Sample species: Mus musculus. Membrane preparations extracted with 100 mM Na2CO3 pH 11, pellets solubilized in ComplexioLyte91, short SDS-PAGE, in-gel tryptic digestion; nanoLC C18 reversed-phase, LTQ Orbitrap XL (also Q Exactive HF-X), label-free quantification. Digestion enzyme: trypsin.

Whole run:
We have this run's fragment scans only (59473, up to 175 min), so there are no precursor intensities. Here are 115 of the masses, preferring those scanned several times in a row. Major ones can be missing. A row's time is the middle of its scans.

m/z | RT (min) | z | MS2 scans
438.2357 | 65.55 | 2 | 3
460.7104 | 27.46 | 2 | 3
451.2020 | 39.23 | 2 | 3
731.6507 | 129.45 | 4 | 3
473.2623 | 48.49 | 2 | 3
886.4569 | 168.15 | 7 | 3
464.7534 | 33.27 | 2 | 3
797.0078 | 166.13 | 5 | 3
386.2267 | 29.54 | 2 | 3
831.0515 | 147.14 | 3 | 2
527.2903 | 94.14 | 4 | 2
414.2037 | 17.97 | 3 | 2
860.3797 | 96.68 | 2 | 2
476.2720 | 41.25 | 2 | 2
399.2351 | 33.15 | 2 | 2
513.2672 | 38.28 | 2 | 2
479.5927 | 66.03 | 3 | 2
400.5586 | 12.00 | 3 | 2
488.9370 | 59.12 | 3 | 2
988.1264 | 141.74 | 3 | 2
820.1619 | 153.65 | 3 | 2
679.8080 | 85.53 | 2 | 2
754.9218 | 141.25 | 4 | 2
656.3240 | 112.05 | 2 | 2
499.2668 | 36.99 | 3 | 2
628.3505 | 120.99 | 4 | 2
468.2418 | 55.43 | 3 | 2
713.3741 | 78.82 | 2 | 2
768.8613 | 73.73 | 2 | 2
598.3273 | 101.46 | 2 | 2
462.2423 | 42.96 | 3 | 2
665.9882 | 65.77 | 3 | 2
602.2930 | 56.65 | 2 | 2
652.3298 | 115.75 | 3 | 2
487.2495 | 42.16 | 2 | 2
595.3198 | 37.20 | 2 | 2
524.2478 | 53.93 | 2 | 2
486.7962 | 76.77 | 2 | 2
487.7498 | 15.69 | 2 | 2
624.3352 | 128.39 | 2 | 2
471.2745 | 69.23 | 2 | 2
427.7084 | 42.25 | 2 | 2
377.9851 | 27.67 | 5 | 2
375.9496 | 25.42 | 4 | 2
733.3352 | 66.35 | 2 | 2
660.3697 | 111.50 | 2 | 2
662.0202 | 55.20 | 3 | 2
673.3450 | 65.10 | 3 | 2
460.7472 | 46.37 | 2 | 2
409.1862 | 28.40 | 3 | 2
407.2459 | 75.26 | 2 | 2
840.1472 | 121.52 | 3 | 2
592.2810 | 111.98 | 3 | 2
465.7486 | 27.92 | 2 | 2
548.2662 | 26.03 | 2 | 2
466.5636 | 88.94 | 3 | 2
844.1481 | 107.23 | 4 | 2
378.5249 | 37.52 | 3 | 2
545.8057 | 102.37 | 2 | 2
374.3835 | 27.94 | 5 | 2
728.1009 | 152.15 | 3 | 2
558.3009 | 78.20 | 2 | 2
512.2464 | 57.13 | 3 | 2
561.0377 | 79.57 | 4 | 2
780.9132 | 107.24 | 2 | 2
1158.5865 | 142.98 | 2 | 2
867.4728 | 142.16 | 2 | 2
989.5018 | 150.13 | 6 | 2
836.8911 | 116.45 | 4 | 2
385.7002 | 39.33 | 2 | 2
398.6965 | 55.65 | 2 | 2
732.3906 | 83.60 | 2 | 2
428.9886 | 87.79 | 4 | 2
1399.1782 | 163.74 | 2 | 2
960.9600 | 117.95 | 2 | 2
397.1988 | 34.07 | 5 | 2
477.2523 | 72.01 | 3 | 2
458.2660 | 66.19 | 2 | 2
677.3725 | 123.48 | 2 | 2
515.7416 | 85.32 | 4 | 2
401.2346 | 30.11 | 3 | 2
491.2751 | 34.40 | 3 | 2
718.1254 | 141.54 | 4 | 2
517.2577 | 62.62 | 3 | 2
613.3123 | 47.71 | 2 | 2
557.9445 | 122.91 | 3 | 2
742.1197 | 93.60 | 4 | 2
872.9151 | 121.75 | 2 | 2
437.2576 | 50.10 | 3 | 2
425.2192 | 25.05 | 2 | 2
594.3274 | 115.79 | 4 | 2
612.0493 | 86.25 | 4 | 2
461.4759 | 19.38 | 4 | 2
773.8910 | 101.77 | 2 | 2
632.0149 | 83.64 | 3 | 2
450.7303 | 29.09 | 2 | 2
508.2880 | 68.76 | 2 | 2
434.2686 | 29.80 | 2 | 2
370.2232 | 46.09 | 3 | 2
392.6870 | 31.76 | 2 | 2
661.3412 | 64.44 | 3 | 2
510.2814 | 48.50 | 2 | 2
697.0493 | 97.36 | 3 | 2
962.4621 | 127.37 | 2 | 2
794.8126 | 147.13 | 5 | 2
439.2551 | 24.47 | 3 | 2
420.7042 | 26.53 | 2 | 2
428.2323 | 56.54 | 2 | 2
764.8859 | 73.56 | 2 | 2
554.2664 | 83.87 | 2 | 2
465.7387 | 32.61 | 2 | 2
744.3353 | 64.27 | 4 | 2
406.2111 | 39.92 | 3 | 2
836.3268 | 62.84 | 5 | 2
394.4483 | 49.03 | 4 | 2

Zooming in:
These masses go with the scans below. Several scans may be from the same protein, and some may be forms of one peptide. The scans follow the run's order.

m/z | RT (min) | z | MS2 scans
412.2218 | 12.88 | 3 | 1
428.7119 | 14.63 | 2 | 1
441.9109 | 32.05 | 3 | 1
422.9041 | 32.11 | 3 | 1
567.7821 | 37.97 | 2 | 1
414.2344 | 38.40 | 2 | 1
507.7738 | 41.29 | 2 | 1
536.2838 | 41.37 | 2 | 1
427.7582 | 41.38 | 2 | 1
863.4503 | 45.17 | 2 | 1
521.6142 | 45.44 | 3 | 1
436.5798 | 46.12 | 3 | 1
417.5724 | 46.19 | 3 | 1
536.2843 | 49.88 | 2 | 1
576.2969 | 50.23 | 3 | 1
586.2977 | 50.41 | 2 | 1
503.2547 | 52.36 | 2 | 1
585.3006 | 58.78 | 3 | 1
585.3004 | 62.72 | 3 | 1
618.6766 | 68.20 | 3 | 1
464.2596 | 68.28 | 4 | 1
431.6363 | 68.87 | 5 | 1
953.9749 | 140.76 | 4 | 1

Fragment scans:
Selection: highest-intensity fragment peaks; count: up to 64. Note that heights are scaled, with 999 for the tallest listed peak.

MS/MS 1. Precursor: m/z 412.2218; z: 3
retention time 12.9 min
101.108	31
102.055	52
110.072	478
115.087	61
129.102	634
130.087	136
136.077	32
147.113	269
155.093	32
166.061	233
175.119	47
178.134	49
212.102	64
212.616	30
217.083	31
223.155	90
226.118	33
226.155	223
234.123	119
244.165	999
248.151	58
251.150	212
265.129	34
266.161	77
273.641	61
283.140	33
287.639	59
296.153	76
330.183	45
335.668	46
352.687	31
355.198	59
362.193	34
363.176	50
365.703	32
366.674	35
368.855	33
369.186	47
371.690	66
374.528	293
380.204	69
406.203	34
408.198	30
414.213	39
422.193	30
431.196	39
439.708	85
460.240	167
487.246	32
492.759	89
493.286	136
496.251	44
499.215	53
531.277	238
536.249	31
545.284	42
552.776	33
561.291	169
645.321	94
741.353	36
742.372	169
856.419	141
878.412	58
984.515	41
Proposed sequence: IHKNPNASEPK
Assignment confidence: 0.99
Source protein: Sodium/potassium-transporting ATPase subunit alpha-1 (Atp1a1, Q8VDN2)
Assigned peaks:
| m/z | ion |
|---|---|
| 244.165 | y2 |
| 129.102 | y1-H2O |
| 110.072 | imm. H |
| 374.528 | y10³⁺ |
| 147.113 | y1 |
| 531.277 | y5 |
| 226.155 | y2-H2O |
| 251.150 | b2 |
| 742.372 | y7 |
| 561.291 | y10²⁺ |
| 460.240 | y4 |
| 856.419 | y8 |
| 493.286 | b4 |
| 130.087 | y1-NH3 |
| 645.321 | y6 |
| 223.155 | a2 |
| 492.759 | y9²⁺ |
| 266.161 | int. HK |
| 380.204 | int. HKN |
| 371.690 | y7²⁺ |
| 212.102 | int. NP |
| 355.198 | y3-H2O |
| 499.215 | int. PNASE |
| 102.055 | imm. E |
| 363.176 | y7-NH3²⁺ |
| 496.251 | b9²⁺ |
| 984.515 | y9 |
| 552.776 | y10-NH3²⁺ |
| 283.140 | int. PNA |
| 487.246 | b9-H2O²⁺ |
| 217.083 | int. SE |
| 101.108 | imm. K |

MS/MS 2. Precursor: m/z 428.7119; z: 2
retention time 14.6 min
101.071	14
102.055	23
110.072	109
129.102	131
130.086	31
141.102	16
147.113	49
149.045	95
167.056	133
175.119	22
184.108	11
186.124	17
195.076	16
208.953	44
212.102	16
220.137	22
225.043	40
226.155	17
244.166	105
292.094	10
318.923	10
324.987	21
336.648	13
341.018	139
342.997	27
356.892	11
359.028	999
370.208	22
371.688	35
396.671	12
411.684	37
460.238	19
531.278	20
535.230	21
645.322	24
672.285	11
Against scan 1, the neutral mass is about 378.23 Da lighter. The peaks in common include scan 1's y1, y2, y4, y5, y6 and y7²⁺.
Proposed sequence: NPNASEPK
Assignment confidence: 0.90
Source protein: Sodium/potassium-transporting ATPase subunit alpha-1 (Atp1a1, Q8VDN2)
Assigned peaks:
| m/z | ion |
|---|---|
| 129.102 | y1-H2O |
| 244.166 | y2 |
| 147.113 | y1 |
| 371.688 | y7²⁺ |
| 130.086 | y1-NH3 |
| 645.322 | y6 |
| 102.055 | imm. E |
| 531.278 | y5 |
| 460.238 | y4 |
| 226.155 | y2-H2O |
| 195.076 | b2-NH3 |
| 212.102 | b2 |
| 184.108 | a2 |

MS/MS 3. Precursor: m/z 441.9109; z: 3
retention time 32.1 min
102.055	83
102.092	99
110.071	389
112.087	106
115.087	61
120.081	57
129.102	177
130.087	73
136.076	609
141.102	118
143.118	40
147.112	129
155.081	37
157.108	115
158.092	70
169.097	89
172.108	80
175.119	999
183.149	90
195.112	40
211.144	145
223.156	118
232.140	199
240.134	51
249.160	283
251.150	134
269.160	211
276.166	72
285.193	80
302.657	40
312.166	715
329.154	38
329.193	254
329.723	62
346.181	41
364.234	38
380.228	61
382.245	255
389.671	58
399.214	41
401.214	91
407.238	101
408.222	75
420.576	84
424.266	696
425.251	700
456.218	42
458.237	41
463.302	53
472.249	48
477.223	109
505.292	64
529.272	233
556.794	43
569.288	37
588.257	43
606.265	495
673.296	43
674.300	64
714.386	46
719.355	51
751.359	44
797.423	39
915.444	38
Proposed sequence: HLLVM[+15.9949]K[+57.0215]GAPER
Assignment confidence: 0.75
Source protein: Sodium/potassium-transporting ATPase subunit alpha-1 (Atp1a1, Q8VDN2) (or a close relative), if the peptide is right
Assigned peaks:
| m/z | ion |
|---|---|
| 175.119 | y1 |
| 110.071 | imm. H |
| 529.272 | y5 |
| 251.150 | b2 |
| 223.156 | a2 |
| 157.108 | y1-H2O |
| 112.087 | imm. R-NH3 |
| 401.214 | y3 |
| 420.576 | p-CH4SO³⁺ |
| 102.055 | imm. E |
| 158.092 | y1-NH3 |
| 463.302 | b4 |
| 472.249 | y4 |
| 714.386 | y6 |
| 797.423 | y7-CH4SO |
| 364.234 | b3 |

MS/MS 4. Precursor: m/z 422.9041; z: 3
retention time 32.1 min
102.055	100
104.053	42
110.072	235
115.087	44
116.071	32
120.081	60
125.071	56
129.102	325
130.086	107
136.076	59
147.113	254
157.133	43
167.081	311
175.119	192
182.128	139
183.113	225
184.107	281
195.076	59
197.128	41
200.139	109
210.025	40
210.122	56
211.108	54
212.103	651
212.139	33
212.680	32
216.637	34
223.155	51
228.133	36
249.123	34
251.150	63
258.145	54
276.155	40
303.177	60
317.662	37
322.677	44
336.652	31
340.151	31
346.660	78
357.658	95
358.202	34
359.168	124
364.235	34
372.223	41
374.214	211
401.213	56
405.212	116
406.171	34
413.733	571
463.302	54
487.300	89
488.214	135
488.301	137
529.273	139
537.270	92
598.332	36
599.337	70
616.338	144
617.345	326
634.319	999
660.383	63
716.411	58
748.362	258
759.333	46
Proposed sequence: HLLVM[+15.9949]KGAPER
Assignment confidence: 0.90
Source protein: Sodium/potassium-transporting ATPase subunit alpha-1 (Atp1a1, Q8VDN2) (or a close relative)
Assigned peaks:
| m/z | ion |
|---|---|
| 110.072 | imm. H |
| 175.119 | y1 |
| 529.273 | y5 |
| 102.055 | imm. E |
| 251.150 | b2 |
| 401.213 | y3 |
| 463.302 | b4 |
| 223.155 | a2 |
| 104.053 | imm. M |
| 364.235 | b3 |

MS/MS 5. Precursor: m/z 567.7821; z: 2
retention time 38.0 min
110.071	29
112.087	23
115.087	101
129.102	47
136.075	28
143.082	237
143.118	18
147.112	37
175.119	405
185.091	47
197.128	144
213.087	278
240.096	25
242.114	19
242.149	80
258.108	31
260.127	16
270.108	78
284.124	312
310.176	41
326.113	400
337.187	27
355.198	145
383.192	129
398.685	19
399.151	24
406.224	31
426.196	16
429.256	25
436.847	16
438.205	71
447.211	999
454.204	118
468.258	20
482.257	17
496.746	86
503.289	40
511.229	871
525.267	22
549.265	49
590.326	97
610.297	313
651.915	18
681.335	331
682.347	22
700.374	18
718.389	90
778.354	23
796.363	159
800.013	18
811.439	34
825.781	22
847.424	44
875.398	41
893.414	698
Proposed sequence: AAVPDAVGKC[+47.9847]R
Assignment confidence: 0.90
Source protein: Sodium/potassium-transporting ATPase subunit alpha-1 (Atp1a1, Q8VDN2) (or a close relative)
Assigned peaks:
| m/z | ion |
|---|---|
| 447.211 | y8²⁺ |
| 511.229 | y4 |
| 893.414 | y8 |
| 175.119 | y1 |
| 326.113 | y2 |
| 681.335 | y6 |
| 610.297 | y5 |
| 284.124 | int. PDA |
| 213.087 | int. PD |
| 143.082 | b2 |
| 796.363 | y7 |
| 197.128 | int. VP |
| 383.192 | int. AVPD |
| 454.204 | y3 |
| 115.087 | a2 |
| 496.746 | y9²⁺ |
| 242.149 | b3 |
| 438.205 | y8-H2O²⁺ |
| 185.091 | int. PD-CO |
| 875.398 | y8-H2O |
| 778.354 | y7-H2O |
| 112.087 | imm. R-NH3 |
| 525.267 | b6 |
| 398.685 | y7²⁺ |

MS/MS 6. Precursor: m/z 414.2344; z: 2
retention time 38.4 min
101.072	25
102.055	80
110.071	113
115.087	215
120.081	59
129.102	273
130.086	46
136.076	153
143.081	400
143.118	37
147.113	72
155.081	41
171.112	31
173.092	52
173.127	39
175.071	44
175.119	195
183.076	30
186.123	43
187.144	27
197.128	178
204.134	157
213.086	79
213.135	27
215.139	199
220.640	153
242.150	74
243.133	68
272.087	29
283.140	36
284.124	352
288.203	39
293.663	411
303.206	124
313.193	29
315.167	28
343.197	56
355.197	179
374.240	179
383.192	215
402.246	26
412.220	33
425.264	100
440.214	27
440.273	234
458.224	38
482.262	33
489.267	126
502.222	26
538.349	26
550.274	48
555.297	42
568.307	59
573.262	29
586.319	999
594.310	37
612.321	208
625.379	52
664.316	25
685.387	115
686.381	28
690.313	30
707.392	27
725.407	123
Relative to scan 5, this peptide measures about 307.10 Da lighter. The peaks in common include scan 5's b2 and b3. Shifted by that mass: that scan's y3 to 147.113 (y1 here), y4 to 204.134 (y2 here), y5 to 303.206 (y3 here), y6 to 374.240 (y4 here), y7 to 489.267 (y5 here).
Proposed sequence: AAVPDAVGK
Assignment confidence: 0.99
Source protein: Sodium/potassium-transporting ATPase subunit alpha-1 (Atp1a1, Q8VDN2) (or a close relative)
Assigned peaks:
| m/z | ion |
|---|---|
| 586.319 | y6 |
| 293.663 | y6²⁺ |
| 143.081 | b2 |
| 284.124 | int. PDA |
| 129.102 | y1-H2O |
| 115.087 | a2 |
| 383.192 | int. AVPD |
| 374.240 | y4 |
| 197.128 | int. VP |
| 204.134 | y2 |
| 489.267 | y5 |
| 303.206 | y3 |
| 685.387 | y7 |
| 213.086 | int. PD |
| 242.150 | b3 |
| 147.113 | y1 |
| 568.307 | y6-H2O |
| 343.197 | y7²⁺ |
| 130.086 | y1-NH3 |
| 186.123 | y2-H2O |
| 143.118 | int. AV-CO |
| 171.112 | int. AV |
| 440.214 | int. PDAVG |

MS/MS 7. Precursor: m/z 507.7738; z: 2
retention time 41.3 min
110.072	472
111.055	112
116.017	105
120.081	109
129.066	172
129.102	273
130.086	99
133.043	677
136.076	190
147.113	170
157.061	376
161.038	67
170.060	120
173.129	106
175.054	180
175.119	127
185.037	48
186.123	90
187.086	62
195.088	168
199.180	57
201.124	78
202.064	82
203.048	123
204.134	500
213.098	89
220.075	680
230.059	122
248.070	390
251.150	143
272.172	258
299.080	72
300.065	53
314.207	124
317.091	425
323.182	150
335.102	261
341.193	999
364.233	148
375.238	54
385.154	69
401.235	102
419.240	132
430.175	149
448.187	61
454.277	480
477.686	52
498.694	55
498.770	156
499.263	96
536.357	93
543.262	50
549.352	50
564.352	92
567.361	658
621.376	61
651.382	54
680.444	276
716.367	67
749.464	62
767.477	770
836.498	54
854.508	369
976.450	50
Proposed sequence: C[+57.0215]SSILLHGK
Assignment confidence: 0.99
Source protein: Sodium/potassium-transporting ATPase subunit alpha-1 (Atp1a1, Q8VDN2)
Assigned peaks:
| m/z | ion |
|---|---|
| 341.193 | y3 |
| 767.477 | y7 |
| 220.075 | a2 |
| 133.043 | a1 |
| 567.361 | y5 |
| 204.134 | y2 |
| 454.277 | y4 |
| 110.072 | imm. H |
| 317.091 | b3-H2O |
| 248.070 | b2 |
| 854.508 | y8 |
| 680.444 | y6 |
| 129.102 | y1-H2O |
| 335.102 | b3 |
| 147.113 | y1 |
| 195.088 | int. HG |
| 498.770 | p-H2O²⁺ |
| 323.182 | y3-H2O |
| 430.175 | b4-H2O |
| 364.233 | int. LLH |
| 251.150 | int. LH |
| 314.207 | int. SIL |
| 230.059 | b2-H2O |
| 173.129 | int. SI-CO |
| 130.086 | y1-NH3 |
| 499.263 | p-NH3²⁺ |
| 186.123 | y2-H2O |
| 201.124 | int. SI |
| 749.464 | y7-H2O |
| 448.187 | b4 |
| 836.498 | y8-H2O |
| 375.238 | y7-H2O²⁺ |
| 543.262 | b5-H2O |

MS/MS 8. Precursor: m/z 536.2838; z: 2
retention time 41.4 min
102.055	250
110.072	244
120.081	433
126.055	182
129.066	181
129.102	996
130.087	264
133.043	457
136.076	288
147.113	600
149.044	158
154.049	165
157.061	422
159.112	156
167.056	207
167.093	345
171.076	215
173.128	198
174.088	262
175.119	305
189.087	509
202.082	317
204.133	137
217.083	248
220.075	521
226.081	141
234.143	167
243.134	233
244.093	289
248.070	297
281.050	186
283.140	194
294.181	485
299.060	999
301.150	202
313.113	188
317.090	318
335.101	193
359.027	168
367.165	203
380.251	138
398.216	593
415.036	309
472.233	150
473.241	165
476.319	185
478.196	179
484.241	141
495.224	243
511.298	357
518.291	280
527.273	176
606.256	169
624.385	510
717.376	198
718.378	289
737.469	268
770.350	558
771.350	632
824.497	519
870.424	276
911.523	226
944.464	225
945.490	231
Compared with scan 7, the neutral mass is about 57.02 Da heavier. Recurring here: scan 7's b2, b3, y1 and y2. Shifted by that mass: that scan's y3 to 398.216, y4 to 511.298, y5 to 624.385, y6 to 737.469, y7 to 824.497.
Proposed sequence: C[+57.0215]SSILLH[+57.0215]GK
Assignment confidence: 0.90
Source protein: Sodium/potassium-transporting ATPase subunit alpha-1 (Atp1a1, Q8VDN2)
Assigned peaks:
| m/z | ion |
|---|---|
| 129.102 | y1-H2O |
| 147.113 | y1 |
| 398.216 | y3 |
| 220.075 | a2 |
| 824.497 | y7 |
| 624.385 | y5 |
| 133.043 | a1 |
| 511.298 | y4 |
| 317.090 | b3-H2O |
| 248.070 | b2 |
| 737.469 | y6 |
| 130.087 | y1-NH3 |
| 110.072 | imm. H |
| 911.523 | y8 |
| 335.101 | b3 |
| 527.273 | p-H2O²⁺ |
| 204.133 | y2 |

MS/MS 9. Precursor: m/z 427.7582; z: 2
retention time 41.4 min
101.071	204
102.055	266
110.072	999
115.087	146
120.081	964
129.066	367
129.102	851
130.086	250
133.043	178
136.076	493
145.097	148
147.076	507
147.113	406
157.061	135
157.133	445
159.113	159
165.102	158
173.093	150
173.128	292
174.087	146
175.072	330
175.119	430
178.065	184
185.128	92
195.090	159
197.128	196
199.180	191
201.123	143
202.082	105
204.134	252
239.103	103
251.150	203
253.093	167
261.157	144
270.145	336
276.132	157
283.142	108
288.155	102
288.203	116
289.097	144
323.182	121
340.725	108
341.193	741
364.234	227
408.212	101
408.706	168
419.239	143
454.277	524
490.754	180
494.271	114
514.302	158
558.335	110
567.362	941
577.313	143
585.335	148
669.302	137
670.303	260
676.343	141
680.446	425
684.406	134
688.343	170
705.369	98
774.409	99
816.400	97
Relative to scan 7, the neutral mass is about 160.03 Da lighter. The peaks in common include that scan's y1, y2, y3, y4, y5 and y6. Shifted by that mass: that scan's b3 to 175.072 (b2 here), b4 to 288.155 (b3 here).
Proposed sequence: SSILLHGK
Assignment confidence: 0.99
Source protein: Sodium/potassium-transporting ATPase subunit alpha-1 (Atp1a1, Q8VDN2)
Assigned peaks:
| m/z | ion |
|---|---|
| 110.072 | imm. H |
| 567.362 | y5 |
| 129.102 | y1-H2O |
| 341.193 | y3 |
| 454.277 | y4 |
| 147.076 | a2 |
| 680.446 | y6 |
| 147.113 | y1 |
| 270.145 | b3-H2O |
| 175.072 | b2 |
| 204.134 | y2 |
| 130.086 | y1-NH3 |
| 364.234 | int. LLH |
| 157.061 | b2-H2O |
| 323.182 | y3-H2O |
| 340.725 | y6²⁺ |
| 288.155 | b3 |

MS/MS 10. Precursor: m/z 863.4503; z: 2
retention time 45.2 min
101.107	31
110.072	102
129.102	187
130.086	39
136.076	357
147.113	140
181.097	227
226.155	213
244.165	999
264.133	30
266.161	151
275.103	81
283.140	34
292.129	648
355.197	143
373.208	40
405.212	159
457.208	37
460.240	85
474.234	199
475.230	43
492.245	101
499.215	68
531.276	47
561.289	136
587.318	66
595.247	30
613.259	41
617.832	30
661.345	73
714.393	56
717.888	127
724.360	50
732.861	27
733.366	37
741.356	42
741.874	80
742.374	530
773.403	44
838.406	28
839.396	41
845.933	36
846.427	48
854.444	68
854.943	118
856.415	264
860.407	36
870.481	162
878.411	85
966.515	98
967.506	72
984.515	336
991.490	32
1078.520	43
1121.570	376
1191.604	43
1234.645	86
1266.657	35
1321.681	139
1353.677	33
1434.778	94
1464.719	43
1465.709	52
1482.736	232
Relative to scan 1, this peptide measures about 491.24 Da heavier. Shared peaks include scan 1's y1, y2, y4, y5, y8 and y10²⁺. Shifted by that mass, divided by the ion's charge: scan 1's b9²⁺ to 741.874 (b13²⁺ here).
Proposed sequence: YQLSIHKNPNASEPK
Assignment confidence: 0.99
Source protein: Sodium/potassium-transporting ATPase subunit alpha-1 (Atp1a1, Q8VDN2)
Assigned peaks:
| m/z | ion |
|---|---|
| 244.165 | y2 |
| 292.129 | b2 |
| 1121.570 | y10 |
| 136.076 | imm. Y |
| 856.415 | y8 |
| 1482.736 | b13 |
| 226.155 | y2-H2O |
| 474.234 | b4-H2O |
| 129.102 | y1-H2O |
| 870.481 | b7 |
| 405.212 | b3 |
| 266.161 | int. HK |
| 355.197 | y3-H2O |
| 147.113 | y1 |
| 1321.681 | y12 |
| 561.289 | y10²⁺ |
| 717.888 | y13²⁺ |
| 854.943 | p-NH3²⁺ |
| 110.072 | imm. H |
| 492.245 | b4 |
| 966.515 | b8-H2O |
| 1434.778 | y13 |
| 1234.645 | y11 |
| 460.240 | y4 |
| 275.103 | b2-NH3 |
| 741.874 | b13²⁺ |
| 661.345 | y12²⁺ |
| 967.506 | b8-NH3 |
| 499.215 | int. PNASE |
| 854.444 | p-H2O²⁺ |
| 587.318 | b5-H2O |
| 1465.709 | b13-NH3 |
| 724.360 | y7-H2O |
| 531.276 | y5 |
| 773.403 | y14-NH3²⁺ |
| 1464.719 | b13-H2O |
| 839.396 | y8-NH3 |
| 373.208 | y3 |
| 130.086 | y1-NH3 |
| 733.366 | b13-H2O²⁺ M+1 |
| 1266.657 | b11 |
| 283.140 | int. PNA |
| 101.107 | imm. K |
| 617.832 | y11²⁺ |
| 264.133 | a2 |
| 838.406 | y8-H2O |
| 732.861 | b13-H2O²⁺ |

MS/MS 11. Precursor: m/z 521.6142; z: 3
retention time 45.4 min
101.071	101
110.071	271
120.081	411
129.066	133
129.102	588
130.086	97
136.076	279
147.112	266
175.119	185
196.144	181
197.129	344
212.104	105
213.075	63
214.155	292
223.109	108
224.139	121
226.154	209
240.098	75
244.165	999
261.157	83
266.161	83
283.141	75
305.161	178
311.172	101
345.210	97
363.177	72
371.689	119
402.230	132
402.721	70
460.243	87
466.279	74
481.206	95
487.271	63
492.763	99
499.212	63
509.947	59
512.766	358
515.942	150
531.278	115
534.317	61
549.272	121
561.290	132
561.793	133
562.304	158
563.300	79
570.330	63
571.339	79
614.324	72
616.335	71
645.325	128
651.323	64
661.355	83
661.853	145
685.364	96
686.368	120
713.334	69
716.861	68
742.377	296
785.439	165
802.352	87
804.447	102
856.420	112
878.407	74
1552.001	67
Relative to scan 10, the neutral mass is about 163.07 Da lighter. Shared peaks include that scan's y1, y2, y4, y5, y8, y10²⁺ and y12²⁺.
Proposed sequence: QLSIHKNPNASEPK
Assignment confidence: 0.99
Source protein: Sodium/potassium-transporting ATPase subunit alpha-1 (Atp1a1, Q8VDN2)
Assigned peaks:
| m/z | ion |
|---|---|
| 244.165 | y2 |
| 129.102 | y1-H2O |
| 742.377 | y7 |
| 214.155 | a2 |
| 110.071 | imm. H |
| 147.112 | y1 |
| 226.154 | y2-H2O |
| 562.304 | b5-NH3 |
| 515.942 | p-NH3³⁺ |
| 561.793 | y10²⁺ M+1 |
| 561.290 | y10²⁺ |
| 402.230 | b7-H2O²⁺ |
| 645.325 | y6 |
| 224.139 | b2-H2O |
| 371.689 | y7²⁺ |
| 531.278 | y5 |
| 856.420 | y8 |
| 212.104 | int. NP |
| 804.447 | b7-NH3 |
| 101.071 | a1 |
| 311.172 | b3-H2O |
| 492.763 | y9²⁺ |
| 345.210 | b6-H2O²⁺ |
| 130.086 | y1-NH3 |
| 460.243 | y4 |
| 266.161 | int. HK |
| 661.355 | y12²⁺ |
| 283.141 | int. PNA |
| 466.279 | int. SIHK |
| 363.177 | y7-NH3²⁺ |
| 402.721 | b7-NH3²⁺ |

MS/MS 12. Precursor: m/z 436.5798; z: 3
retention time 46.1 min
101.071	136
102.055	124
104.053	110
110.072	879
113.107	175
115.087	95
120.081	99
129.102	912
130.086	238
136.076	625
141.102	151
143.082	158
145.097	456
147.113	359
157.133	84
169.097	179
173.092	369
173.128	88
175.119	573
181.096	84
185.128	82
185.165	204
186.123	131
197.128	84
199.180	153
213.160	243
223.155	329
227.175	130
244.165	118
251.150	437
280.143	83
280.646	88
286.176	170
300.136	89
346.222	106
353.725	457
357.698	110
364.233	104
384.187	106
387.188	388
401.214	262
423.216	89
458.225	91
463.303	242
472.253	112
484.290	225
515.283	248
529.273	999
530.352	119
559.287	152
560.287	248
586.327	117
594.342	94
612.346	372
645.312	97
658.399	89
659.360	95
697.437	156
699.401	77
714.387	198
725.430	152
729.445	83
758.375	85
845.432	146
Compared with scan 4, this peptide measures about 41.03 Da heavier. The peaks in common include that scan's b2, b3, b4, y1, y3 and y5.
Proposed sequence: HLLVMK[+57.0215]GAPER
Assignment confidence: 0.90
Source protein: Sodium/potassium-transporting ATPase subunit alpha-1 (Atp1a1, Q8VDN2) (or a close relative)
Assigned peaks:
| m/z | ion |
|---|---|
| 529.273 | y5 |
| 110.072 | imm. H |
| 175.119 | y1 |
| 251.150 | b2 |
| 223.155 | a2 |
| 401.214 | y3 |
| 463.303 | b4 |
| 714.387 | y6 |
| 845.432 | y7 |
| 102.055 | imm. E |
| 472.253 | y4 |
| 104.053 | imm. M |
| 357.698 | y6²⁺ |
| 384.187 | y3-NH3 |
| 346.222 | b3-H2O |
| 364.233 | b3 |
| 594.342 | b5 |
| 423.216 | y7²⁺ |

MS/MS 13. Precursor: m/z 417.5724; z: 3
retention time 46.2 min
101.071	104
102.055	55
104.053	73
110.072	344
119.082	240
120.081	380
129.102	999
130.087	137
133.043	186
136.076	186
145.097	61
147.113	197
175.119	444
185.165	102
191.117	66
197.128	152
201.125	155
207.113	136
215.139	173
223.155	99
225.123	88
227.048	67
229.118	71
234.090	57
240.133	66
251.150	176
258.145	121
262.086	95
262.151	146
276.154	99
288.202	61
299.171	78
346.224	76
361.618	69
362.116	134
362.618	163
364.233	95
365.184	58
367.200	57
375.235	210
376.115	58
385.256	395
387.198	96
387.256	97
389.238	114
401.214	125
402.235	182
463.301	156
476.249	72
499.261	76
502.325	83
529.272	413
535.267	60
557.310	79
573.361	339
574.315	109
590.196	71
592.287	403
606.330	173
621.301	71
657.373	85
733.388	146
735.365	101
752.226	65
Compared with scan 12, the neutral mass is about 57.02 Da lighter. Shared peaks include that scan's b2, b3, b4, y1, y3 and y5. Moved by the same mass: that scan's y6 to 657.373.
Proposed sequence: HLLVMKGAPER
Assignment confidence: 0.99
Source protein: Sodium/potassium-transporting ATPase subunit alpha-1 (Atp1a1, Q8VDN2) (or a close relative)
Assigned peaks:
| m/z | ion |
|---|---|
| 175.119 | y1 |
| 529.272 | y5 |
| 110.072 | imm. H |
| 251.150 | b2 |
| 463.301 | b4 |
| 401.214 | y3 |
| 223.155 | a2 |
| 364.233 | b3 |
| 657.373 | y6 |
| 346.224 | b3-H2O |
| 104.053 | imm. M |
| 102.055 | imm. E |

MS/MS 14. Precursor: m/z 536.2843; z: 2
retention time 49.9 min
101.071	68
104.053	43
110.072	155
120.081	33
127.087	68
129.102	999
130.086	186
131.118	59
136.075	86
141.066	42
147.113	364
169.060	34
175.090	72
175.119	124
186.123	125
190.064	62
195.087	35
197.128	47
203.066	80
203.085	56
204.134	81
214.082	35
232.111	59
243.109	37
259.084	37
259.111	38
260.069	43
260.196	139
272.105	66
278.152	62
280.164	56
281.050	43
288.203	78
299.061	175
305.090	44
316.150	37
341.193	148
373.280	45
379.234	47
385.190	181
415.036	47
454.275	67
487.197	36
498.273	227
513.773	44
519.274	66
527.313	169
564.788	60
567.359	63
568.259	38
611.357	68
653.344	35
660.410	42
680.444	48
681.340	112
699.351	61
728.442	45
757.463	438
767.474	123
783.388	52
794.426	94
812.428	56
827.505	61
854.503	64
Relative to scan 7, this peptide measures about 57.02 Da heavier. Shared peaks include scan 7's y1, y2, y3, y4, y5, y6, y7 and y8. Moved by the same mass: scan 7's b2 to 305.090.
Proposed sequence: [+57.0215]-C[+57.0215]SSILLHGK
Assignment confidence: 0.90
Source protein: Sodium/potassium-transporting ATPase subunit alpha-1 (Atp1a1, Q8VDN2)
Assigned peaks:
| m/z | ion |
|---|---|
| 129.102 | y1-H2O |
| 147.113 | y1 |
| 130.086 | y1-NH3 |
| 110.072 | imm. H |
| 341.193 | y3 |
| 186.123 | y2-H2O |
| 767.474 | y7 |
| 204.134 | y2 |
| 454.275 | y4 |
| 854.503 | y8 |
| 567.359 | y5 |
| 190.064 | a1 |
| 680.444 | y6 |
| 305.090 | b2 |
| 487.197 | b4-H2O |

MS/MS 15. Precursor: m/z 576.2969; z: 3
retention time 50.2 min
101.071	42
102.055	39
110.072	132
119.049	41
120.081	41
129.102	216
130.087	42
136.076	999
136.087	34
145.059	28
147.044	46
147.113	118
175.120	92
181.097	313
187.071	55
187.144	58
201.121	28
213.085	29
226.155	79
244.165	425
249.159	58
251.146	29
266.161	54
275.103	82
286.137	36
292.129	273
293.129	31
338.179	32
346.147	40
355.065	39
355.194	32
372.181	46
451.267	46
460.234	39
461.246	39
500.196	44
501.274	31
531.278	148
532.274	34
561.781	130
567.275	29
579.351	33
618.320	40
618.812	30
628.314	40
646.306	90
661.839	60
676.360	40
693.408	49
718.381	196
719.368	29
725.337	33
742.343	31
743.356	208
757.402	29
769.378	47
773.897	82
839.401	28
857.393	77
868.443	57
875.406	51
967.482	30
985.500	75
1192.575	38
Against scan 10, this peptide measures about 0.98 Da heavier. Recurring here: scan 10's b2, y1, y2 and y5. Shifted by that mass, divided by the ion's charge: scan 10's y8 to 857.393, y10²⁺ to 561.781, y11²⁺ to 618.320, y12²⁺ to 661.839, y13²⁺ to 718.381.
Proposed sequence: YQLSIHKNPN[+0.9840]ASEPK
Assignment confidence: 0.99
Source protein: Sodium/potassium-transporting ATPase subunit alpha-1 (Atp1a1, Q8VDN2)
Assigned peaks:
| m/z | ion |
|---|---|
| 136.076 | imm. Y |
| 244.165 | y2 |
| 292.129 | b2 |
| 129.102 | y1-H2O |
| 743.356 | y7 |
| 718.381 | y13²⁺ |
| 531.278 | y5 |
| 110.072 | imm. H |
| 561.781 | y10²⁺ |
| 147.113 | y1 |
| 646.306 | y6 |
| 275.103 | b2-NH3 |
| 773.897 | y14-NH3²⁺ |
| 226.155 | y2-H2O |
| 857.393 | y8 |
| 985.500 | y9 |
| 661.839 | y12²⁺ |
| 187.071 | int. N[+0.9840]A |
| 266.161 | int. HK |
| 372.181 | y7²⁺ |
| 451.267 | int. LSIH |
| 500.196 | int. PN[+0.9840]ASE |
| 101.071 | imm. Q |
| 130.087 | y1-NH3 |
| 618.320 | y11²⁺ |
| 102.055 | imm. E |
| 355.194 | y3-H2O |
| 213.085 | int. PN[+0.9840] |

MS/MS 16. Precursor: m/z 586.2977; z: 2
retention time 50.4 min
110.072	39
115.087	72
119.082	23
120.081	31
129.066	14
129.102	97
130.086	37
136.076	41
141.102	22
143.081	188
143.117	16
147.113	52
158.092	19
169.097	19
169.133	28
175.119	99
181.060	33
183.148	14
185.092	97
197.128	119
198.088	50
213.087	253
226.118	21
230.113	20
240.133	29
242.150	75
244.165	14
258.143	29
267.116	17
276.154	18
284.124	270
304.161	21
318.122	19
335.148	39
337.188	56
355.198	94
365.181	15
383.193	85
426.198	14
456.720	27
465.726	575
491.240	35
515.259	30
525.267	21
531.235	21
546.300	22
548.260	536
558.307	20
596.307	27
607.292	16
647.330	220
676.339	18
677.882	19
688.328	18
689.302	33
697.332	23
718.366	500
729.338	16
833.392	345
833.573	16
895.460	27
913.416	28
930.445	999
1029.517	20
Relative to scan 5, the neutral mass is about 37.03 Da heavier. Recurring here: that scan's b2, b3, b6 and y1. Moved by the same mass: scan 5's y3 to 491.240, y4 to 548.260, y5 to 647.330, y6 to 718.366, y7 to 833.392.
Proposed sequence: AAVPDAVGK[+27.9949]C[+57.0215]R
Assignment confidence: 0.90
Source protein: Sodium/potassium-transporting ATPase subunit alpha-1 (Atp1a1, Q8VDN2) (or a close relative)
Assigned peaks:
| m/z | ion |
|---|---|
| 930.445 | y8 |
| 465.726 | y8²⁺ |
| 548.260 | y4 |
| 718.366 | y6 |
| 833.392 | y7 |
| 284.124 | int. PDA |
| 213.087 | int. PD |
| 647.330 | y5 |
| 143.081 | b2 |
| 197.128 | int. VP |
| 175.119 | y1 |
| 185.092 | int. PD-CO |
| 383.193 | int. AVPD |
| 242.150 | b3 |
| 115.087 | a2 |
| 335.148 | y2 |
| 491.240 | y3 |
| 515.259 | y9²⁺ |
| 169.133 | int. VP-CO |
| 913.416 | y8-NH3 |
| 456.720 | y8-H2O²⁺ |
| 596.307 | int. PDAVGK[+27.9949] |
| 531.235 | y4-NH3 |
| 525.267 | b6 |
| 1029.517 | y9 |
| 158.092 | y1-NH3 |
| 318.122 | y2-NH3 |

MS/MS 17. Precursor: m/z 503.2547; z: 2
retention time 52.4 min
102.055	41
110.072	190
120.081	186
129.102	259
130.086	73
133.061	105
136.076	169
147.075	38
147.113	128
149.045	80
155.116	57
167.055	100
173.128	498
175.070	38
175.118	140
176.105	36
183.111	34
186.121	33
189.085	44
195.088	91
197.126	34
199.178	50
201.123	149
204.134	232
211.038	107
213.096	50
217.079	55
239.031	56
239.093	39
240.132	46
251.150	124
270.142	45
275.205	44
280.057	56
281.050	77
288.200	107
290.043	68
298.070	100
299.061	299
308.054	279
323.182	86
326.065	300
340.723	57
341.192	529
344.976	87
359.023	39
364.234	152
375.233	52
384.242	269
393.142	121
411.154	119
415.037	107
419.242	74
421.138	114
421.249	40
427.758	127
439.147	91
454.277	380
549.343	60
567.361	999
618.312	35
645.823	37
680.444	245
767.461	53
Relative to scan 7, the neutral mass is about 9.04 Da lighter. Shared peaks include scan 7's y1, y2, y3, y4, y5 and y6. Moved by the same mass: that scan's b2 to 239.031, b3 to 326.065, b4 to 439.147.
Proposed sequence: C[+47.9847]SSILLHGK
Assignment confidence: 0.90
Source protein: Sodium/potassium-transporting ATPase subunit alpha-1 (Atp1a1, Q8VDN2)
Assigned peaks:
| m/z | ion |
|---|---|
| 567.361 | y5 |
| 341.192 | y3 |
| 173.128 | int. SI-CO |
| 454.277 | y4 |
| 326.065 | b3 |
| 308.054 | b3-H2O |
| 384.242 | y7²⁺ |
| 129.102 | y1-H2O |
| 680.444 | y6 |
| 204.134 | y2 |
| 110.072 | imm. H |
| 364.234 | int. LLH |
| 201.123 | int. SI |
| 147.113 | y1 |
| 427.758 | y8²⁺ |
| 251.150 | int. LH |
| 411.154 | a4 |
| 421.138 | b4-H2O |
| 211.038 | a2 |
| 298.070 | a3 |
| 439.147 | b4 |
| 195.088 | int. HG |
| 323.182 | y3-H2O |
| 419.242 | y8-NH3²⁺ |
| 130.086 | y1-NH3 |
| 340.723 | y6²⁺ |
| 239.031 | b2 |
| 375.233 | y7-H2O²⁺ |
| 147.075 | int. SS-CO |
| 175.070 | int. SS |
| 183.111 | int. SI-H2O |
| 186.121 | y2-H2O |

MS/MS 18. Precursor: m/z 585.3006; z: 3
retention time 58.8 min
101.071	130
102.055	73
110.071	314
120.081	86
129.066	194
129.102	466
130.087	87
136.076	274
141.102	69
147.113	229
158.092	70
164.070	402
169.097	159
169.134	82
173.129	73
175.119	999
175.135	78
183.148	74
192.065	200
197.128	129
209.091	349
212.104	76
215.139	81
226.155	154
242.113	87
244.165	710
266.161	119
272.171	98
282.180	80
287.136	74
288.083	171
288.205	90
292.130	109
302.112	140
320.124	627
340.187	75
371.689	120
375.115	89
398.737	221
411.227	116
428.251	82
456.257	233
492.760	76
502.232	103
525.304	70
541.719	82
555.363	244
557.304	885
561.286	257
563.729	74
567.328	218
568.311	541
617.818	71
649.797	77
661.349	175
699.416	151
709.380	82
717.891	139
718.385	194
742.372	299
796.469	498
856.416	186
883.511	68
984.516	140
Against scan 10, this peptide measures about 27.99 Da heavier. Shared peaks include that scan's y1, y2, y8, y10²⁺, y11²⁺, y12²⁺ and y13²⁺. Moved by the same mass: that scan's b2 to 320.124.
Proposed sequence: [+27.9949]-YQLSIHKNPNASEPK
Assignment confidence: 0.85
Source protein: Sodium/potassium-transporting ATPase subunit alpha-1 (Atp1a1, Q8VDN2)
Assigned peaks:
| m/z | ion |
|---|---|
| 244.165 | y2 |
| 320.124 | b2 |
| 129.102 | y1-H2O |
| 164.070 | a1 |
| 110.071 | imm. H |
| 742.372 | y7 |
| 136.076 | imm. Y |
| 561.286 | y10²⁺ |
| 147.113 | y1 |
| 192.065 | b1 |
| 856.416 | y8 |
| 661.349 | y12²⁺ |
| 226.155 | y2-H2O |
| 984.516 | y9 |
| 302.112 | b2-H2O |
| 717.891 | y13²⁺ |
| 101.071 | imm. Q |
| 371.689 | y7²⁺ |
| 292.130 | a2 |
| 502.232 | b4-H2O |
| 130.087 | y1-NH3 |
| 709.380 | y13-NH3²⁺ |
| 492.760 | y9²⁺ |
| 102.055 | imm. E |
| 617.818 | y11²⁺ |

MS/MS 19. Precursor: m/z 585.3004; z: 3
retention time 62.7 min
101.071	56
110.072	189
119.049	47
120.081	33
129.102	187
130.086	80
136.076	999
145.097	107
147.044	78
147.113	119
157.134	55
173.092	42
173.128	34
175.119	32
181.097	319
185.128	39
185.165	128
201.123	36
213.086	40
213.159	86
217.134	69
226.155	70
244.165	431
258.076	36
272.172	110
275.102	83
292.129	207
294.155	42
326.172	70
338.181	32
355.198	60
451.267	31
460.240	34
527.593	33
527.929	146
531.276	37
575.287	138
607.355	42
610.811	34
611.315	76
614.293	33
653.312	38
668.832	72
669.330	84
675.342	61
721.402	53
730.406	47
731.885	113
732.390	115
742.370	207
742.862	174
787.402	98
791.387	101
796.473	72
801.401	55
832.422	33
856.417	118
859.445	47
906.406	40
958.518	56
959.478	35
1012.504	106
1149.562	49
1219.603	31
Same precursor as scan 18, but 4 min later. A modification may sit on another residue here, which would move the fragments between the two sites. Shared peaks include that scan's y1, y2, y7 and y8.
Proposed sequence: YQLSIHK[+27.9949]NPNASEPK
Assignment confidence: 0.90
Source protein: Sodium/potassium-transporting ATPase subunit alpha-1 (Atp1a1, Q8VDN2)
Assigned peaks:
| m/z | ion |
|---|---|
| 136.076 | imm. Y |
| 244.165 | y2 |
| 292.129 | b2 |
| 742.370 | y7 |
| 110.072 | imm. H |
| 129.102 | y1-H2O |
| 575.287 | y10²⁺ |
| 147.113 | y1 |
| 856.417 | y8 |
| 732.390 | y13²⁺ M+1 |
| 731.885 | y13²⁺ |
| 787.402 | y14-NH3²⁺ |
| 275.102 | b2-NH3 |
| 130.086 | y1-NH3 |
| 226.155 | y2-H2O |
| 675.342 | y12²⁺ |
| 355.198 | y3-H2O |
| 101.071 | imm. Q |
| 1149.562 | y10 |
| 294.155 | int. HK[+27.9949] |
| 531.276 | y5 |
| 201.123 | int. LS |
| 173.128 | int. LS-CO |
| 460.240 | y4 |
| 338.181 | int. SIH |
| 451.267 | int. LSIH |

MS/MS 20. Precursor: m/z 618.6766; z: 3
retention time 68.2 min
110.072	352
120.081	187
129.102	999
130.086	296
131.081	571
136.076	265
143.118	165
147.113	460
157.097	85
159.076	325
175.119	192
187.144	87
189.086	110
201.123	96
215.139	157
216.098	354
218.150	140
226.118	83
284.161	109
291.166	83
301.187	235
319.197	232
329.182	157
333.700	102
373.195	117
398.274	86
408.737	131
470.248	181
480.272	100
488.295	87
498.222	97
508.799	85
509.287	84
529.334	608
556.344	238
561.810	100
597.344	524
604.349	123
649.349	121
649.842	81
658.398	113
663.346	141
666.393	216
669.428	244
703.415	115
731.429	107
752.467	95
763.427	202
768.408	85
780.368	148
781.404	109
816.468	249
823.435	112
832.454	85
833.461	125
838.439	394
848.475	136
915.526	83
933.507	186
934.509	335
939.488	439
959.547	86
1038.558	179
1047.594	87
Proposed sequence: SAGIKVIM[+15.9949]VTGDHPITAK
Assignment confidence: 0.99
Source protein: Sodium/potassium-transporting ATPase subunit alpha-1 (Atp1a1, Q8VDN2) (or a close relative)
Assigned peaks:
| m/z | ion |
|---|---|
| 129.102 | y1-H2O |
| 529.334 | y5 |
| 131.081 | a2 |
| 597.344 | p-CH4SO³⁺ |
| 147.113 | y1 |
| 939.488 | y9 |
| 838.439 | y8 |
| 216.098 | b3 |
| 110.072 | imm. H |
| 159.076 | b2 |
| 130.086 | y1-NH3 |
| 816.468 | b8 |
| 669.428 | b7 |
| 556.344 | b6 |
| 301.187 | y3-H2O |
| 319.197 | y3 |
| 666.393 | y6 |
| 763.427 | y14²⁺ |
| 470.248 | y9²⁺ |
| 1038.558 | y10 |
| 329.182 | b4 |
| 215.139 | int. IT |
| 663.346 | b13²⁺ |
| 218.150 | y2 |
| 848.475 | y16²⁺ |
| 408.737 | b8²⁺ |
| 731.429 | y14-CH4SO²⁺ |
| 333.700 | y6²⁺ |
| 201.123 | y2-NH3 |
| 752.467 | b8-CH4SO |
| 187.144 | int. IT-CO |
| 398.274 | int. GIKV |
| 768.408 | b15²⁺ |
| 915.526 | b9 |
| 649.842 | y12²⁺ |

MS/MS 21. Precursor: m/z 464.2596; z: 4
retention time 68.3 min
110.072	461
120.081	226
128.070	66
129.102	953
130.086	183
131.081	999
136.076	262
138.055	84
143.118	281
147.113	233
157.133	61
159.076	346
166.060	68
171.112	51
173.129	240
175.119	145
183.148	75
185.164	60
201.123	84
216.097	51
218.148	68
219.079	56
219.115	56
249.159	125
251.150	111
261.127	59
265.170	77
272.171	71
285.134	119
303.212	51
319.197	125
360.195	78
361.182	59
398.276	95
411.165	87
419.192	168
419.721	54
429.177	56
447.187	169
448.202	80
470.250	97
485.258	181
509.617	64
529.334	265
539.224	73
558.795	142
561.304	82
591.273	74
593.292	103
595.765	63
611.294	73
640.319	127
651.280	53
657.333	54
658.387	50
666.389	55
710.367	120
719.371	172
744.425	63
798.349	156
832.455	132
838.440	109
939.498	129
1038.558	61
The same neutral mass as scan 20, in a different charge state and at about the same time. Shared peaks include scan 20's y2, y3, y5, y6, y8, y9, y9²⁺ and y10.
Proposed sequence: SAGIKVIM[+15.9949]VTGDHPITAK
Assignment confidence: 0.99
Source protein: Sodium/potassium-transporting ATPase subunit alpha-1 (Atp1a1, Q8VDN2) (or a close relative)
Assigned peaks:
| m/z | ion |
|---|---|
| 131.081 | a2 |
| 129.102 | y1-H2O |
| 110.072 | imm. H |
| 159.076 | b2 |
| 529.334 | y5 |
| 147.113 | y1 |
| 130.086 | y1-NH3 |
| 939.498 | y9 |
| 319.197 | y3 |
| 838.440 | y8 |
| 593.292 | y11²⁺ |
| 470.250 | y9²⁺ |
| 398.276 | int. GIKV |
| 411.165 | int. TGDH |
| 201.123 | y2-NH3 |
| 561.304 | y11-CH4SO²⁺ |
| 360.195 | int. VIM[+15.9949] |
| 265.170 | y5²⁺ |
| 218.148 | y2 |
| 1038.558 | y10 |
| 666.389 | y6 |
| 419.721 | y8²⁺ |
| 216.097 | b3 |

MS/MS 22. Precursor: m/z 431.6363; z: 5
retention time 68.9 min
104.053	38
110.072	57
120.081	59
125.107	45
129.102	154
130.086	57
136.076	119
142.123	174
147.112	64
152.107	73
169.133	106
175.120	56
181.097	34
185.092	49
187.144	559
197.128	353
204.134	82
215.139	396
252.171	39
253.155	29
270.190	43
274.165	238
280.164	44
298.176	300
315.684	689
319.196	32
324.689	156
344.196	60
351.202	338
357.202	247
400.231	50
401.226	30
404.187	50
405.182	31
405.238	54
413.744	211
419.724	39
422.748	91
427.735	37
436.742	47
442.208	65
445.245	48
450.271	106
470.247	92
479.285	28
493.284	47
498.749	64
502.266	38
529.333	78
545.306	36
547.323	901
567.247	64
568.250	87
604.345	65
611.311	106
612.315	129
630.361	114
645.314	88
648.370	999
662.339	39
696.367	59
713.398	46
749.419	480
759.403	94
Compared with scan 21, the neutral mass is about 300.14 Da heavier. Recurring here: scan 21's y1, y3, y5, y8²⁺ and y9²⁺.
Proposed sequence: C[+57.0215]RSAGIKVIMVTGDHPITAK
Assignment confidence: 0.90
Source protein: Sodium/potassium-transporting ATPase subunit alpha-1 (Atp1a1, Q8VDN2) (or a close relative)
Assigned peaks:
| m/z | ion |
|---|---|
| 129.102 | y1-H2O |
| 470.247 | y9²⁺ |
| 645.314 | b6 |
| 529.333 | y5 |
| 147.112 | y1 |
| 130.086 | y1-NH3 |
| 110.072 | imm. H |
| 436.742 | b8²⁺ |
| 493.284 | b9²⁺ |
| 419.724 | y8²⁺ |
| 104.053 | imm. M |
| 427.735 | b8-H2O²⁺ |
| 319.196 | y3 |
Probably co-isolated: LTTPVFGK (2+, m/z 431.76): y2 204.134, b2 215.139, y3 351.202, y4 450.271, y5 547.323, y6 648.370, y7 749.419

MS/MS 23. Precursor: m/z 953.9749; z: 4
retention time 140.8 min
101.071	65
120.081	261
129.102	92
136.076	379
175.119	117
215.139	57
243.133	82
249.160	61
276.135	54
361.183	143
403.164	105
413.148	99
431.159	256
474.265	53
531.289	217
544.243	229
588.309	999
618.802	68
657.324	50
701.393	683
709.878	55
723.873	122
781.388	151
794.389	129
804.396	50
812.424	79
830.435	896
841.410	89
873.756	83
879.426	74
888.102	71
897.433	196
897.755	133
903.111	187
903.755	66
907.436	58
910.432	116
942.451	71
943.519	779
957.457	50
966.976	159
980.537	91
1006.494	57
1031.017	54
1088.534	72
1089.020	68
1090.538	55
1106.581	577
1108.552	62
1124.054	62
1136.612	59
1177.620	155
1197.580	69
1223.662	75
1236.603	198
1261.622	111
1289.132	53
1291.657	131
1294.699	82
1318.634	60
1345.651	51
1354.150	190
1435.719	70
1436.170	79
Proposed sequence: C[+39.9949]SSILLHGKEQPLDEELKDAFQNAYLELGGLGER
Assignment confidence: 0.70
Source protein: Sodium/potassium-transporting ATPase subunit alpha-1 (Atp1a1, Q8VDN2), if the peptide is right
Assigned peaks:
| m/z | ion |
|---|---|
| 588.309 | y6 |
| 830.435 | y8 |
| 943.519 | y9 |
| 701.393 | y7 |
| 1106.581 | y10 |
| 136.076 | imm. Y |
| 120.081 | imm. F |
| 431.159 | b4 |
| 544.243 | b5 |
| 531.289 | y5 |
| 1236.603 | b11 |
| 1354.150 | b24²⁺ |
| 903.111 | b24³⁺ |
| 966.976 | b17²⁺ |
| 1177.620 | y11 |
| 781.388 | b14²⁺ |
| 361.183 | y3 |
| 1291.657 | y12 |
| 794.389 | b7 |
| 723.873 | b13²⁺ |
| 175.119 | y1 |
| 910.432 | b16²⁺ |
| 1261.622 | b22²⁺ |
| 403.164 | a4 |
| 413.148 | b4-H2O |
| 841.410 | b22³⁺ |
| 243.133 | int. EL |
| 812.424 | y8-H2O |
| 879.426 | b23³⁺ |
| 1088.534 | b19²⁺ |
| 1197.580 | b21²⁺ |
| 618.802 | b11²⁺ |
| 101.071 | imm. Q |
| 1124.054 | b20²⁺ |
| 1108.552 | b10 |
| 1318.634 | b23²⁺ |
| 215.139 | int. EL-CO |
| 1090.538 | y29³⁺ |
| 1031.017 | b18²⁺ |
| 276.135 | int. FQ |
| 1289.132 | y23²⁺ |
| 474.265 | y4 |
| 1345.651 | b24-NH3²⁺ |
| 657.324 | b6 |
| 957.457 | b25³⁺ |

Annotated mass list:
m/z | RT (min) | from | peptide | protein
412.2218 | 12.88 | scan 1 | IHKNPNASEPK | Atp1a1
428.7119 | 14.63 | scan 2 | NPNASEPK | Atp1a1
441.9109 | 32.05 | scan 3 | HLLVM[+15.9949]K[+57.0215]GAPER (uncertain) | Atp1a1 (or a close relative), if the peptide is right
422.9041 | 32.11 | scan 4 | HLLVM[+15.9949]KGAPER | Atp1a1 (or a close relative)
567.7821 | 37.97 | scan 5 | AAVPDAVGKC[+47.9847]R | Atp1a1 (or a close relative)
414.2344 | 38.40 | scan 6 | AAVPDAVGK | Atp1a1 (or a close relative)
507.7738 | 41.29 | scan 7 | C[+57.0215]SSILLHGK | Atp1a1
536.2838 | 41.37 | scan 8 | C[+57.0215]SSILLH[+57.0215]GK | Atp1a1
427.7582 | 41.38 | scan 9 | SSILLHGK | Atp1a1
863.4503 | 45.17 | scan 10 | YQLSIHKNPNASEPK | Atp1a1
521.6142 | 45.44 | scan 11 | QLSIHKNPNASEPK | Atp1a1
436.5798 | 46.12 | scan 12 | HLLVMK[+57.0215]GAPER | Atp1a1 (or a close relative)
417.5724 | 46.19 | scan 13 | HLLVMKGAPER | Atp1a1 (or a close relative)
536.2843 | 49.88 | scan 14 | [+57.0215]-C[+57.0215]SSILLHGK | Atp1a1
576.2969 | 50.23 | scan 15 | YQLSIHKNPN[+0.9840]ASEPK | Atp1a1
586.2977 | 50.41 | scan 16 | AAVPDAVGK[+27.9949]C[+57.0215]R | Atp1a1 (or a close relative)
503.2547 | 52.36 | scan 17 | C[+47.9847]SSILLHGK | Atp1a1
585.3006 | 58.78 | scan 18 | [+27.9949]-YQLSIHKNPNASEPK | Atp1a1
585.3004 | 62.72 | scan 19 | YQLSIHK[+27.9949]NPNASEPK | Atp1a1
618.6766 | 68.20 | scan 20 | SAGIKVIM[+15.9949]VTGDHPITAK | Atp1a1 (or a close relative)
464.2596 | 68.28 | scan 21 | SAGIKVIM[+15.9949]VTGDHPITAK | Atp1a1 (or a close relative)
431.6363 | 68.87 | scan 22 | C[+57.0215]RSAGIKVIMVTGDHPITAK | Atp1a1 (or a close relative)
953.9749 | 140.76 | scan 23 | C[+39.9949]SSILLHGKEQPLDEELKDAFQNAYLELGGLGER (uncertain) | Atp1a1, if the peptide is right

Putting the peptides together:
- Scans 1, 2, 4, 5, 6, 7, 8, 9, 10, 11, 12, 13, 14, 15, 16, 17, 18, 19, 20, 21 and 22: 11 peptides of Sodium/potassium-transporting ATPase subunit alpha-1 (Atp1a1, Q8VDN2). These scans cover residues 488-513, 518-526 and 597-625 of its 1023 residues. 5 of the peptides could also come from a close relative. Scans 3 and 23 may belong here too.